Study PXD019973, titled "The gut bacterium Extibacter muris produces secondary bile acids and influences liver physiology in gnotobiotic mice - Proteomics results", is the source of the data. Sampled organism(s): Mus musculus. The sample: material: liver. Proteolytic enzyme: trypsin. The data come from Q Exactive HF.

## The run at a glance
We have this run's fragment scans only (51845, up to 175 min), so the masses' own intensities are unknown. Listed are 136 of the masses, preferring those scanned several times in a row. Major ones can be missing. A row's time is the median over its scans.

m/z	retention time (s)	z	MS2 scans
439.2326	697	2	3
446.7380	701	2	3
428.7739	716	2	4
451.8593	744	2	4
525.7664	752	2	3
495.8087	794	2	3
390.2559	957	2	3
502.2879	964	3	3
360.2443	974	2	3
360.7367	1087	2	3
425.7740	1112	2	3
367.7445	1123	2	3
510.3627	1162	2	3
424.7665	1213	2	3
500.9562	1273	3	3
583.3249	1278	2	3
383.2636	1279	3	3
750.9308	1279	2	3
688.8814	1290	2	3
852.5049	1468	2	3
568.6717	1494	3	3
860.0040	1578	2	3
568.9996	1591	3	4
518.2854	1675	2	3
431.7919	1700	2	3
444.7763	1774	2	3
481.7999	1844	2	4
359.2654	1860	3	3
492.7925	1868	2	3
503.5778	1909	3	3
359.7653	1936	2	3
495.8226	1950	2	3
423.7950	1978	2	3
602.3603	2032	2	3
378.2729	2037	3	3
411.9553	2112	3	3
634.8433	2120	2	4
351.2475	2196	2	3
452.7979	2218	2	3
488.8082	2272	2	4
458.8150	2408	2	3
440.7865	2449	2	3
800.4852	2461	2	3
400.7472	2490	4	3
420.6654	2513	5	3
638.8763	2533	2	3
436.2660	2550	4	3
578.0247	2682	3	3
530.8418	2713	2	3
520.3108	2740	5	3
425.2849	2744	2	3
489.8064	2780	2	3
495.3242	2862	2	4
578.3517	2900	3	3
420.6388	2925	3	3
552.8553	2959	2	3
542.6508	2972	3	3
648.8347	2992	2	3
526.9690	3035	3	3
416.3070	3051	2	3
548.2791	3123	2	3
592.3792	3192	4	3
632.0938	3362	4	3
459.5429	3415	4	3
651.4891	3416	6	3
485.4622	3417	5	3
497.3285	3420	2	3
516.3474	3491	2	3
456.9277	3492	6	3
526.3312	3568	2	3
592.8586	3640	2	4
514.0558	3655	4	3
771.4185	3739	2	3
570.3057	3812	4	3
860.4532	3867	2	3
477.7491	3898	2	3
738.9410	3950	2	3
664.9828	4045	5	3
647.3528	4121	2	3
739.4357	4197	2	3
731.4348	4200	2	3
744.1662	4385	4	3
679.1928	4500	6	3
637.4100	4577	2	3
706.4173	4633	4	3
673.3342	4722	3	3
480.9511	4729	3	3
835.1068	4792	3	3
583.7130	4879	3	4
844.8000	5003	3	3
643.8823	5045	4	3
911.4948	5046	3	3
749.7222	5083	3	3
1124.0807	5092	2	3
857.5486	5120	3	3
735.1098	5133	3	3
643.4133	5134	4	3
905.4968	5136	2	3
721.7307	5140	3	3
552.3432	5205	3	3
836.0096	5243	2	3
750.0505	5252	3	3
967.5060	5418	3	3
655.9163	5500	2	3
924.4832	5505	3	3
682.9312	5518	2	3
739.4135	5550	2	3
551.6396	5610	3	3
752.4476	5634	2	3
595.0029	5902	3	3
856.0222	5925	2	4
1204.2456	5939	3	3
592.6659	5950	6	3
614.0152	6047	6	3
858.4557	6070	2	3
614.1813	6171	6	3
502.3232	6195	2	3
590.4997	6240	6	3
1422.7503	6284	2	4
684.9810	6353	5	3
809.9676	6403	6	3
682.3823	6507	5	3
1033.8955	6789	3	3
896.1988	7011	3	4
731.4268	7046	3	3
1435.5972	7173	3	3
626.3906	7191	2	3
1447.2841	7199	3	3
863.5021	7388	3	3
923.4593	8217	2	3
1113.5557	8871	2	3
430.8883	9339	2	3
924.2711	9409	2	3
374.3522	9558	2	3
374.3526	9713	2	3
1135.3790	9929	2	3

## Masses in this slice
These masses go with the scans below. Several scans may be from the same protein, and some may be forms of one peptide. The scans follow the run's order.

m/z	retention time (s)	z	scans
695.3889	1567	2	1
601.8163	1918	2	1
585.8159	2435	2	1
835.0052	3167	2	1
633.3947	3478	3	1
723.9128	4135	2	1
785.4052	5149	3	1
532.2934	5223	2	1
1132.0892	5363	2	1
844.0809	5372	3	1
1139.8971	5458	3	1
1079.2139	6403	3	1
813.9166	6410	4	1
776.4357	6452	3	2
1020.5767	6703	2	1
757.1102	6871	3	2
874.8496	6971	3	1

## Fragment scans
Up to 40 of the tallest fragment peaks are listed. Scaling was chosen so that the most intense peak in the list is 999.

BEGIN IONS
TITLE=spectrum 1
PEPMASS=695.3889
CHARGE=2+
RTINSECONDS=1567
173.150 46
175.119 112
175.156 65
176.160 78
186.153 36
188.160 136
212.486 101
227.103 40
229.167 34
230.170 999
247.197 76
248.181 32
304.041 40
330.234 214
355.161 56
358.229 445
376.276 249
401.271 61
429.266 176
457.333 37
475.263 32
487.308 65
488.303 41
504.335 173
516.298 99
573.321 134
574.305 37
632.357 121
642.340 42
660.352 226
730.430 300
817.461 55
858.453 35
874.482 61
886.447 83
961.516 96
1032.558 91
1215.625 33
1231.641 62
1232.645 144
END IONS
Interpretation: (+229.16)-QASGSPEQK(+229.16) - very high
Peak labels: {"227.103": "internal PE", "230.170": "cleaved tag", "330.234": "a1", "355.161": "internal PEQ", "358.229": "b1", "376.276": "y1", "401.271": "a2", "429.266": "b2", "487.308": "y2-NH3", "488.303": "a3", "504.335": "y2", "516.298": "b3", "573.321": "b4", "632.357": "a5", "642.340": "b5-H2O", "660.352": "b5", "730.430": "y4", "817.461": "y5", "858.453": "a7", "874.482": "y6", "886.447": "b7", "961.516": "y7", "1032.558": "y8"}

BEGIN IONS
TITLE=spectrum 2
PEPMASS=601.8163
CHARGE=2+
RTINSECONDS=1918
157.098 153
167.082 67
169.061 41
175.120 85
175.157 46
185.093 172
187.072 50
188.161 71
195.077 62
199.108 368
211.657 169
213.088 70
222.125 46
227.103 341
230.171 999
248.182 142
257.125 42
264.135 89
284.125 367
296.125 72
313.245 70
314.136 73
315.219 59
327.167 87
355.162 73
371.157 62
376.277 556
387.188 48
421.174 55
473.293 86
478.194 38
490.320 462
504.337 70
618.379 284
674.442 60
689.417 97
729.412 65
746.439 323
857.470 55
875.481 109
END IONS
Interpretation: (+42.01)-TSPEGAQNK(+229.16) - very high
Peak labels: {"213.088": "b2-H2O", "230.171": "cleaved tag", "257.125": "internal GAQ", "284.125": "internal PEG", "296.125": "internal SPE-H2O", "314.136": "internal SPE", "355.162": "internal PEGA", "371.157": "internal SPEG", "376.277": "y1", "473.293": "y2-NH3", "490.320": "y2", "618.379": "y3", "689.417": "y4", "729.412": "y5-NH3", "746.439": "y5", "857.470": "y6-H2O", "875.481": "y6"}

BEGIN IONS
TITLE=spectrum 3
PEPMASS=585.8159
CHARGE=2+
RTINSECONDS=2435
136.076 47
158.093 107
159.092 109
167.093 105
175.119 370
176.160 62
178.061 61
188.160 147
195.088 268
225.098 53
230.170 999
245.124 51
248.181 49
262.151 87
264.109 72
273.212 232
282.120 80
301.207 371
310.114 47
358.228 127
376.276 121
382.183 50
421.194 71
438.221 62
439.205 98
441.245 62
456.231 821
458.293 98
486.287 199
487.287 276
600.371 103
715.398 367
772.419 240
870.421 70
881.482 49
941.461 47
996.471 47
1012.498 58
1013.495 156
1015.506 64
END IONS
Interpretation: (+229.16)-AWLDGHSR - very high
Peak labels: {"158.093": "y1-NH3", "159.092": "imm(W)", "167.093": "internal GH-CO", "175.119": "y1", "195.088": "internal GH", "225.098": "internal HS", "230.170": "cleaved tag", "245.124": "y2-NH3", "262.151": "y2", "264.109": "internal GHS-H2O", "273.212": "a1", "282.120": "internal GHS", "301.207": "b1", "310.114": "internal DGH", "382.183": "y3-NH3", "438.221": "y4-H2O", "439.205": "y4-NH3", "456.231": "y4", "487.287": "b2", "600.371": "b3", "715.398": "b4", "772.419": "b5", "870.421": "y7"}

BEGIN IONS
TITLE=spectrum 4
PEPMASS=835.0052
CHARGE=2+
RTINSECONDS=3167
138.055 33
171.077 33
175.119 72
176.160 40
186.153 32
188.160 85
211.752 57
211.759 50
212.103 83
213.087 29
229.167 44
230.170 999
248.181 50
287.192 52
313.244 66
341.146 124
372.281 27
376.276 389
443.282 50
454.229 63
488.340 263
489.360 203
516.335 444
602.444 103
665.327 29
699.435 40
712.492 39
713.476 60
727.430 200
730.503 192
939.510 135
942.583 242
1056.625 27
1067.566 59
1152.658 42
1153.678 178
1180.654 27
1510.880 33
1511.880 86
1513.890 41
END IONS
Interpretation: TGK(+229.16)PNPDQLLK(+229.16) - very high
Peak labels: {"212.103": "internal PN", "213.087": "internal PD", "230.170": "cleaved tag", "341.146": "internal PDQ", "376.276": "y1", "454.229": "internal PDQL", "488.340": "a3", "489.360": "y2", "516.335": "b3", "602.444": "y3", "665.327": "internal PNPDQL", "699.435": "a5", "712.492": "y4-H2O", "713.476": "y4-NH3", "727.430": "b5", "730.503": "y4", "939.510": "b7", "942.583": "y6", "1056.625": "y7", "1067.566": "b8", "1152.658": "a9", "1153.678": "y8", "1180.654": "b9"}

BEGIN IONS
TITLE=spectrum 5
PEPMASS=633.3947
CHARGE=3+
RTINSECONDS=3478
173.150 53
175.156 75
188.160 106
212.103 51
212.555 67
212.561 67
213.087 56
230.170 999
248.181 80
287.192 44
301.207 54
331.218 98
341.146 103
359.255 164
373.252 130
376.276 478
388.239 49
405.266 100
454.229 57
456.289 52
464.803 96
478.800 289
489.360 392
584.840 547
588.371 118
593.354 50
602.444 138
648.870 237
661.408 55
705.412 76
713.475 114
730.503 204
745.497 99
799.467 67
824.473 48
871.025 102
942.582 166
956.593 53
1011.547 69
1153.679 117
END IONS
Relative to scan 4, the neutral mass is about 229.17 Da heavier. Recurring here: scan 4's y1, y2, y3, y4, y6 and y8. Moved by the same mass: that scan's b3 to 745.497, b5 to 956.593.
Interpretation: (+229.16)-TGK(+229.16)PNPDQLLK(+229.16) - very high
Peak labels: {"212.103": "internal PN", "213.087": "internal PD", "230.170": "cleaved tag", "331.218": "b1", "341.146": "internal PDQ", "373.252": "b3 2+", "376.276": "y1", "388.239": "b2", "454.229": "internal PDQL", "478.800": "b5 2+", "489.360": "y2", "584.840": "b7 2+", "602.444": "y3", "648.870": "b8 2+", "705.412": "b9 2+", "713.475": "y4-NH3", "730.503": "y4", "745.497": "b3", "942.582": "y6", "956.593": "b5", "1153.679": "y8"}

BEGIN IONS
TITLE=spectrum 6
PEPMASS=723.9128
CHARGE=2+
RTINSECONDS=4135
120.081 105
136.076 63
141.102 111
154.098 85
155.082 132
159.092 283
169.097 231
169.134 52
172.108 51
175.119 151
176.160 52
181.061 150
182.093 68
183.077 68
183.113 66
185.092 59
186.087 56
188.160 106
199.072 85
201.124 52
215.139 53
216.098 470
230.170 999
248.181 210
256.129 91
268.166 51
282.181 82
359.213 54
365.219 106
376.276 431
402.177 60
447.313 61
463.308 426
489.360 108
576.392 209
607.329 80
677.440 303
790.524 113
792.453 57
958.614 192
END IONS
Interpretation: SQWSPALTISK(+229.16) - very high
Peak labels: {"141.102": "internal PA-CO", "159.092": "imm(W)", "169.097": "internal PA", "183.113": "internal IS-H2O", "185.092": "internal SP", "199.072": "b2-NH3", "201.124": "internal IS", "215.139": "internal LT", "216.098": "b2", "230.170": "cleaved tag", "256.129": "internal SPA", "282.181": "internal PAL", "376.276": "y1", "402.177": "b3", "463.308": "y2", "576.392": "y3", "677.440": "y4", "790.524": "y5", "958.614": "y7"}

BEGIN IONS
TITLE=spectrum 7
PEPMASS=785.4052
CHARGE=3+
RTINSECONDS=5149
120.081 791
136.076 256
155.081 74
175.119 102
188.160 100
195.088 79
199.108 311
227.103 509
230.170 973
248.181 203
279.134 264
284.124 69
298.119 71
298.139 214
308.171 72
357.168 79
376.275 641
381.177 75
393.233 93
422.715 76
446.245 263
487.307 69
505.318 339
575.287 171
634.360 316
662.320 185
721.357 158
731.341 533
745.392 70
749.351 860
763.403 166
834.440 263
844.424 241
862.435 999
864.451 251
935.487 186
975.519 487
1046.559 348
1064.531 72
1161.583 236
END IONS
Interpretation: (+229.16)-TDESSLLAFPEATEEEK(+229.16) - very high
Peak labels: {"120.081": "imm(F)", "199.108": "internal PE-CO", "227.103": "internal PE", "230.170": "cleaved tag", "298.139": "internal PEA", "376.275": "y1", "446.245": "b2", "487.307": "y2-H2O", "505.318": "y2", "575.287": "b3", "634.360": "y3", "662.320": "b4", "721.357": "a5", "731.341": "b5-H2O", "745.392": "y4-H2O", "749.351": "b5", "763.403": "y4", "834.440": "a6", "844.424": "b6-H2O", "862.435": "b6", "864.451": "y5", "935.487": "y6", "975.519": "b7", "1046.559": "b8", "1064.531": "y7", "1161.583": "y8"}

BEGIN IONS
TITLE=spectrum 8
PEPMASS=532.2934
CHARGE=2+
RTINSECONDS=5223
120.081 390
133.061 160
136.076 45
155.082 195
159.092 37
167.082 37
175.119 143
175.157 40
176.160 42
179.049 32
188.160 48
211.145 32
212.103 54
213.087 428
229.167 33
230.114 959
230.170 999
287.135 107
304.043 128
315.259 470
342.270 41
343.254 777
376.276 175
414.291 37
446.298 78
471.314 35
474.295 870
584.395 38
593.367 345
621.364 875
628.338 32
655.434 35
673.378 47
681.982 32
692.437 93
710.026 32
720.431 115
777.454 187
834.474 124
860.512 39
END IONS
Interpretation: (+229.16)-IMFVGGPN - very high
Peak labels: {"120.081": "imm(F)", "133.061": "y1", "155.082": "internal GP", "212.103": "y2-H2O", "213.087": "y2-NH3", "230.114": "y2", "230.170": "cleaved tag", "287.135": "y3", "315.259": "a1", "343.254": "b1", "446.298": "a2", "474.295": "b2", "593.367": "a3", "621.364": "b3", "692.437": "a4", "720.431": "b4", "777.454": "b5", "834.474": "b6"}

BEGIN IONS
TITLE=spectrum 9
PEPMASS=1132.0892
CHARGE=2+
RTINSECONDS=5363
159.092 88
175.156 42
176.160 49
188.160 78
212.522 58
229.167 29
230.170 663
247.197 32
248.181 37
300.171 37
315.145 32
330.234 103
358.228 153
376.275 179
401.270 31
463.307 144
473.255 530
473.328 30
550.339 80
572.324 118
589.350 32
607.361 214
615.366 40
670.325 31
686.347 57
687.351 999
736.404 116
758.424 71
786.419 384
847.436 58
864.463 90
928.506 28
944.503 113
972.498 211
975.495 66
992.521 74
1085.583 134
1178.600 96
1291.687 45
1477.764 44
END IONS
Interpretation: (+229.16)-QDVDVWLWQQEGSSK(+229.16) - very high
Peak labels: {"159.092": "imm(W)", "230.170": "cleaved tag", "300.171": "internal WL", "315.145": "internal WQ", "330.234": "a1", "358.228": "b1", "376.275": "y1", "463.307": "y2", "473.255": "b2", "550.339": "y3", "572.324": "b3", "589.350": "y4-H2O", "607.361": "y4", "670.325": "b4-NH3", "687.351": "b4", "736.404": "y5", "758.424": "a5", "786.419": "b5", "847.436": "y6-NH3", "864.463": "y6", "944.503": "a6", "972.498": "b6", "975.495": "y7-NH3", "992.521": "y7", "1085.583": "b7", "1178.600": "y8", "1291.687": "y9", "1477.764": "y10"}

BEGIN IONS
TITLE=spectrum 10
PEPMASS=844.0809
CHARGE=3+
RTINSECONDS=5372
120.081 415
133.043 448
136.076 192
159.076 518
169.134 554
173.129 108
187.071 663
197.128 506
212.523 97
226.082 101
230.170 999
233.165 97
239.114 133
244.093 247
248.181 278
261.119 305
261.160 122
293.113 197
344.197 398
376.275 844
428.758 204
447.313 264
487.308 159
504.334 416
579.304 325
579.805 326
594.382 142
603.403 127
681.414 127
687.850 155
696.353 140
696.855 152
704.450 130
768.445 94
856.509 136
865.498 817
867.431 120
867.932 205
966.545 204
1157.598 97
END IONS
Interpretation: DAGC(+57.02)PVFLYEFQHTPSSFAK(+229.16) - high
Peak labels: {"120.081": "imm(F)", "133.043": "imm(C(cam))", "136.076": "imm(Y)", "159.076": "a2", "169.134": "internal PV-CO", "187.071": "b2", "197.128": "internal PV", "226.082": "b3-H2O", "230.170": "cleaved tag", "233.165": "internal FL-CO", "239.114": "internal HT", "244.093": "b3", "261.160": "internal FL", "293.113": "internal YE", "344.197": "internal PVF", "376.275": "y1", "447.313": "y2", "594.382": "y3", "681.414": "y4", "768.445": "y5", "865.498": "y6", "966.545": "y7"}

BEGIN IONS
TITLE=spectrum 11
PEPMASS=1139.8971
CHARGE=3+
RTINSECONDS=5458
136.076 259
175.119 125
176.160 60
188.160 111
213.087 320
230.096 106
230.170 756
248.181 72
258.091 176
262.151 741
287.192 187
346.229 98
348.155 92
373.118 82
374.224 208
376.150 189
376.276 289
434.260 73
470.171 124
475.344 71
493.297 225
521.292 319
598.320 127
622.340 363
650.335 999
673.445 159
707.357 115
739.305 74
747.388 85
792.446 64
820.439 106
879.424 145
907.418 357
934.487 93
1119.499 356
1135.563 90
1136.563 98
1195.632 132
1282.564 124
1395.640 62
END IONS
Interpretation: (+229.16)-GSFEPC(+57.02)PDYILGQTAEIDK(+229.16)VTC(+57.02)TDSR - very high
Peak labels: {"136.076": "imm(Y)", "175.119": "y1", "213.087": "internal PD", "230.096": "internal PC(+57.02)-CO", "230.170": "cleaved tag", "258.091": "internal PC(+57.02)", "262.151": "y2", "287.192": "b1", "346.229": "a2", "373.118": "internal C(+57.02)PD", "374.224": "b2", "376.150": "internal PDY", "470.171": "internal PC(+57.02)PD", "493.297": "a3", "521.292": "b3", "598.320": "y8 2+", "622.340": "a4", "650.335": "b4", "739.305": "y6", "747.388": "b5", "879.424": "a6", "907.418": "b6", "1119.499": "b8", "1195.632": "y8", "1282.564": "b9", "1395.640": "b10"}

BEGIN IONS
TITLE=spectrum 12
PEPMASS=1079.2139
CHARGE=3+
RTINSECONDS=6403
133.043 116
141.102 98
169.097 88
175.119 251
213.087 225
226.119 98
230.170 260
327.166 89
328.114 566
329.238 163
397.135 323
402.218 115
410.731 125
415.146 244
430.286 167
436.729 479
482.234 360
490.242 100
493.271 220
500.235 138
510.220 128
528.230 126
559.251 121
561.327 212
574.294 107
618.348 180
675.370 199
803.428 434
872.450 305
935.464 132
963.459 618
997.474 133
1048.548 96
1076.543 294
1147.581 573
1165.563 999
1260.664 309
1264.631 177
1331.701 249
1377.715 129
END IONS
Interpretation: (+229.16)-VTMGGQC(+57.02)IALAPDDSLLVPAGTSYVWER - very high
Peak labels: {"133.043": "imm(C(cam))", "141.102": "internal AP-CO", "169.097": "internal AP", "175.119": "y1", "213.087": "internal PD", "226.119": "internal PAG", "230.170": "cleaved tag", "327.166": "internal PAGT", "328.114": "internal PDD", "329.238": "b1", "415.146": "internal PDDS", "430.286": "b2", "490.242": "y3", "528.230": "internal PDDSL", "561.327": "b3", "618.348": "b4", "675.370": "b5", "803.428": "b6", "935.464": "a7", "963.459": "b7", "997.474": "y8", "1048.548": "a8", "1076.543": "b8", "1147.581": "b9", "1165.563": "y10", "1260.664": "b10", "1264.631": "y11", "1331.701": "b11", "1377.715": "y12"}

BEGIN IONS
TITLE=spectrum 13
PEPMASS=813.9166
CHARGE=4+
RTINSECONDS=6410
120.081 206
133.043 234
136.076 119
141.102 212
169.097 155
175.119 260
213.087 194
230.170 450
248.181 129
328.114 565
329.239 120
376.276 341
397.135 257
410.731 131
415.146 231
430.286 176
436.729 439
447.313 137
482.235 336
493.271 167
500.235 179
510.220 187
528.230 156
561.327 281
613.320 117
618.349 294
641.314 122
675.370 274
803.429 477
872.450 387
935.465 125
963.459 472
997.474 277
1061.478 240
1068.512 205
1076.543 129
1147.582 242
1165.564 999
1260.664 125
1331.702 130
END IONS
Interpretation: (+229.16)-VTMGGQC(+57.02)IALAP(+15.99)DDSLLVPAGTSYVWER selected as M+1 - high
Peak labels: {"133.043": "imm(C(cam))", "136.076": "imm(Y)", "141.102": "internal PA-CO", "169.097": "internal PA", "175.119": "y1", "230.170": "cleaved tag", "329.239": "b1", "415.146": "internal AP(+15.99)DD", "430.286": "b2", "561.327": "b3", "618.349": "b4", "675.370": "b5", "803.429": "b6", "935.465": "a7", "963.459": "b7", "997.474": "y8", "1068.512": "y9", "1076.543": "b8", "1147.582": "b9", "1165.564": "y10", "1260.664": "b10", "1331.702": "b11"}

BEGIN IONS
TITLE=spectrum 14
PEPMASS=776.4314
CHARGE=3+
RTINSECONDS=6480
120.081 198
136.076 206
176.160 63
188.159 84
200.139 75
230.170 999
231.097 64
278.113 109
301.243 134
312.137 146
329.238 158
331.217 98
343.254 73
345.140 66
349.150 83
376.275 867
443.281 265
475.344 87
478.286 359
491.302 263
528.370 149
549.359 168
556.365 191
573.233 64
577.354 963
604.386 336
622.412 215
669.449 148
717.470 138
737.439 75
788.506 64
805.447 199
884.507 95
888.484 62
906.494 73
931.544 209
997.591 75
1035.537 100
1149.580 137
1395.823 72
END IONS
Interpretation: (+229.16)-TFVPMTENIYNAIIDK(+229.16) - very high
Peak labels: {"120.081": "imm(F)", "136.076": "imm(Y)", "230.170": "cleaved tag", "231.097": "internal TE", "278.113": "internal YN", "331.217": "b1", "345.140": "internal TEN", "349.150": "internal YNA", "376.275": "y1", "478.286": "b2", "491.302": "y2", "549.359": "a3", "573.233": "internal PMTEN", "577.354": "b3", "604.386": "y3", "717.470": "y4", "788.506": "y5", "805.447": "b5", "888.484": "b6-H2O", "906.494": "b6", "1035.537": "b7", "1149.580": "b8"}

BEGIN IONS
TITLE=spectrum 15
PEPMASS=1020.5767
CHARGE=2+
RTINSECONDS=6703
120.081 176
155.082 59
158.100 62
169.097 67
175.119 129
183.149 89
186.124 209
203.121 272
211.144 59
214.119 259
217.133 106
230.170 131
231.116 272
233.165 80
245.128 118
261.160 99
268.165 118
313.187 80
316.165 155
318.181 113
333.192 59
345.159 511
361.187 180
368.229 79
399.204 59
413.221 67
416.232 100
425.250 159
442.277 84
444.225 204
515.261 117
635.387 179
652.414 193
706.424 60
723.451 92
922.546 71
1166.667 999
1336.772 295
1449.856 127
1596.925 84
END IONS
Interpretation: MVNVFLGIPFAQAPLGPLR - very high
Peak labels: {"120.081": "imm(F)", "155.082": "internal GP", "169.097": "internal AP", "175.119": "y1", "183.149": "internal IP-CO", "186.124": "internal VN-CO", "203.121": "a2", "211.144": "internal IP", "214.119": "internal VN", "217.133": "internal PF-CO", "231.116": "b2", "233.165": "internal FL-CO", "245.128": "internal PF", "261.160": "internal FL", "268.165": "internal GIP", "313.187": "internal VNV", "316.165": "internal PFA", "318.181": "internal FLG", "345.159": "b3", "361.187": "internal NVF", "368.229": "y3-NH3", "416.232": "a4", "425.250": "y4-NH3", "442.277": "y4", "444.225": "b4", "515.261": "internal PFAQA", "635.387": "y6-NH3", "652.414": "y6", "706.424": "y7-NH3", "723.451": "y7", "922.546": "y9", "1166.667": "y11", "1336.772": "y13", "1449.856": "y14", "1596.925": "y15"}

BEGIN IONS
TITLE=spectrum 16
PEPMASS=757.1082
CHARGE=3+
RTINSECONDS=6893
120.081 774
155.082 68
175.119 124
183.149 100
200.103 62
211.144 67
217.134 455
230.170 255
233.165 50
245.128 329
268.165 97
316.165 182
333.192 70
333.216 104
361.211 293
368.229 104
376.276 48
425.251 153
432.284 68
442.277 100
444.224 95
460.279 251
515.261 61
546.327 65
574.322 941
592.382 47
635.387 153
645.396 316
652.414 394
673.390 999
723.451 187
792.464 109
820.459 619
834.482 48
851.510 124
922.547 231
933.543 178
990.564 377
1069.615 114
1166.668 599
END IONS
Against scan 15, the neutral mass is about 229.16 Da heavier. The peaks in common include scan 15's y1, y4, y6, y7, y9 and y11. Moved by the same mass: scan 15's b2 to 460.279, b3 to 574.322, b4 to 673.390.
Interpretation: (+229.16)-MVNVFLGIPFAQAPLGPLR - very high
Peak labels: {"120.081": "imm(F)", "155.082": "internal GP", "175.119": "y1", "183.149": "internal IP-CO", "200.103": "internal AQ", "211.144": "internal IP", "217.134": "internal PF-CO", "230.170": "cleaved tag", "245.128": "internal PF", "268.165": "internal GIP", "316.165": "internal PFA", "333.216": "a1", "361.211": "b1", "368.229": "y3-NH3", "425.251": "y4-NH3", "432.284": "a2", "442.277": "y4", "444.224": "internal PFAQ", "460.279": "b2", "515.261": "internal PFAQA", "546.327": "a3", "574.322": "b3", "635.387": "y6-NH3", "645.396": "a4", "652.414": "y6", "673.390": "b4", "723.451": "y7", "792.464": "a5", "820.459": "b5", "834.482": "y8-NH3", "851.510": "y8", "922.547": "y9", "933.543": "b6", "990.564": "b7", "1069.615": "y10", "1166.668": "y11"}

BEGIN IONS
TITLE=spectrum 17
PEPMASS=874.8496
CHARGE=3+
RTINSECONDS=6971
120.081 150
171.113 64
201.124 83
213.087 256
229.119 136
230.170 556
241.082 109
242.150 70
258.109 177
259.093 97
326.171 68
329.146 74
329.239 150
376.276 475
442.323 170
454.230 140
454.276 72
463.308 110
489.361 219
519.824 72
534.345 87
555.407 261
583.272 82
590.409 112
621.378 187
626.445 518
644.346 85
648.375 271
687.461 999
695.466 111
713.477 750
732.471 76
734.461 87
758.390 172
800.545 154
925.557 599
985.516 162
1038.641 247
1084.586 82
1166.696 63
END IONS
Interpretation: (+229.16)-VLLASPDLQEAVEEVLPTLK(+229.16) - very high
Peak labels: {"171.113": "internal AV", "201.124": "internal DL-CO", "213.087": "internal PD", "229.119": "internal DL", "230.170": "cleaved tag", "241.082": "internal EE-H2O", "242.150": "internal LQ", "258.109": "internal QE", "259.093": "internal EE", "326.171": "internal PDL", "329.146": "internal QEA", "329.239": "b1", "376.276": "y1", "442.323": "b2", "454.230": "internal PDLQ", "489.361": "y2", "555.407": "b3", "583.272": "internal PDLQE", "590.409": "y3", "626.445": "b4", "687.461": "y4", "695.466": "b5-H2O", "713.477": "b5", "800.545": "y5", "925.557": "b7", "1038.641": "b8", "1166.696": "b9"}
Apparently also in the isolation window: (+229.16)-LGEDNINVVEGNEQFISASK(+229.16) [z=3] - y2 463.308, y3 534.345, y4 621.378, b4 644.346, y5 734.461, b5 758.390, b7 985.516, b8 1084.586

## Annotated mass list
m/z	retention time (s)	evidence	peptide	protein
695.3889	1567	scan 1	(+229.16)-QASGSPEQK(+229.16)	Lrrfip1
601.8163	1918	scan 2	(+42.01)-TSPEGAQNK(+229.16)	Lrrfip1
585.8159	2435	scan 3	(+229.16)-AWLDGHSR	Haao
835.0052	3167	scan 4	TGK(+229.16)PNPDQLLK(+229.16)	Haao
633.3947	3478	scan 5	(+229.16)-TGK(+229.16)PNPDQLLK(+229.16)	Haao
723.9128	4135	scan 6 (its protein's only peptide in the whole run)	SQWSPALTISK(+229.16)	Ube2d2 (or a close relative) (rests on one peptide)
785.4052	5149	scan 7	(+229.16)-TDESSLLAFPEATEEEK(+229.16)	Ces3a (or a close relative)
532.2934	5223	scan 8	(+229.16)-IMFVGGPN	Haao
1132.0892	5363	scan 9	(+229.16)-QDVDVWLWQQEGSSK(+229.16)	Haao
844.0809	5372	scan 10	DAGC(+57.02)PVFLYEFQHTPSSFAK(+229.16)	Ces3a (or a close relative)
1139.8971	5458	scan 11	(+229.16)-GSFEPC(+57.02)PDYILGQTAEIDK(+229.16)VTC(+57.02)TDSR	Lrrfip1
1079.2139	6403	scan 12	(+229.16)-VTMGGQC(+57.02)IALAPDDSLLVPAGTSYVWER	Haao
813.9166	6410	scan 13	(+229.16)-VTMGGQC(+57.02)IALAP(+15.99)DDSLLVPAGTSYVWER selected as M+1	Haao
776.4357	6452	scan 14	(+229.16)-TFVPMTENIYNAIIDK(+229.16)	Slc27a2
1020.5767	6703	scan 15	MVNVFLGIPFAQAPLGPLR	Ces3a
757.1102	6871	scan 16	(+229.16)-MVNVFLGIPFAQAPLGPLR	Ces3a
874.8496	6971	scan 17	(+229.16)-VLLASPDLQEAVEEVLPTLK(+229.16)	Slc27a2

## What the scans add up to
- Scans 1, 2 and 11: 3 peptides of Leucine-rich repeat flightless-interacting protein 1 (Lrrfip1, Q3UZ39). These scans cover residues 2-10, 376-401 and 601-609 of its 729 residues.
- Scans 3, 4, 5, 8, 9, 12 and 13: 5 peptides of 3-hydroxyanthranilate 3,4-dioxygenase (Haao, Q78JT3). These scans cover residues 34-41, 156-166, 185-192 and 224-266 of its 286 residues.
- Scans 7, 10, 15 and 16: 3 peptides of Carboxylesterase 3A (Ces3a, Q63880). These scans cover residues 59-77, 431-450 and 474-490 of its 571 residues. 2 of the peptides could also come from a close relative.
- Scans 14 and 17: 2 peptides of Long-chain fatty acid transport protein 2 (Slc27a2, O35488). These scans cover residues 154-173 and 601-616 of its 620 residues.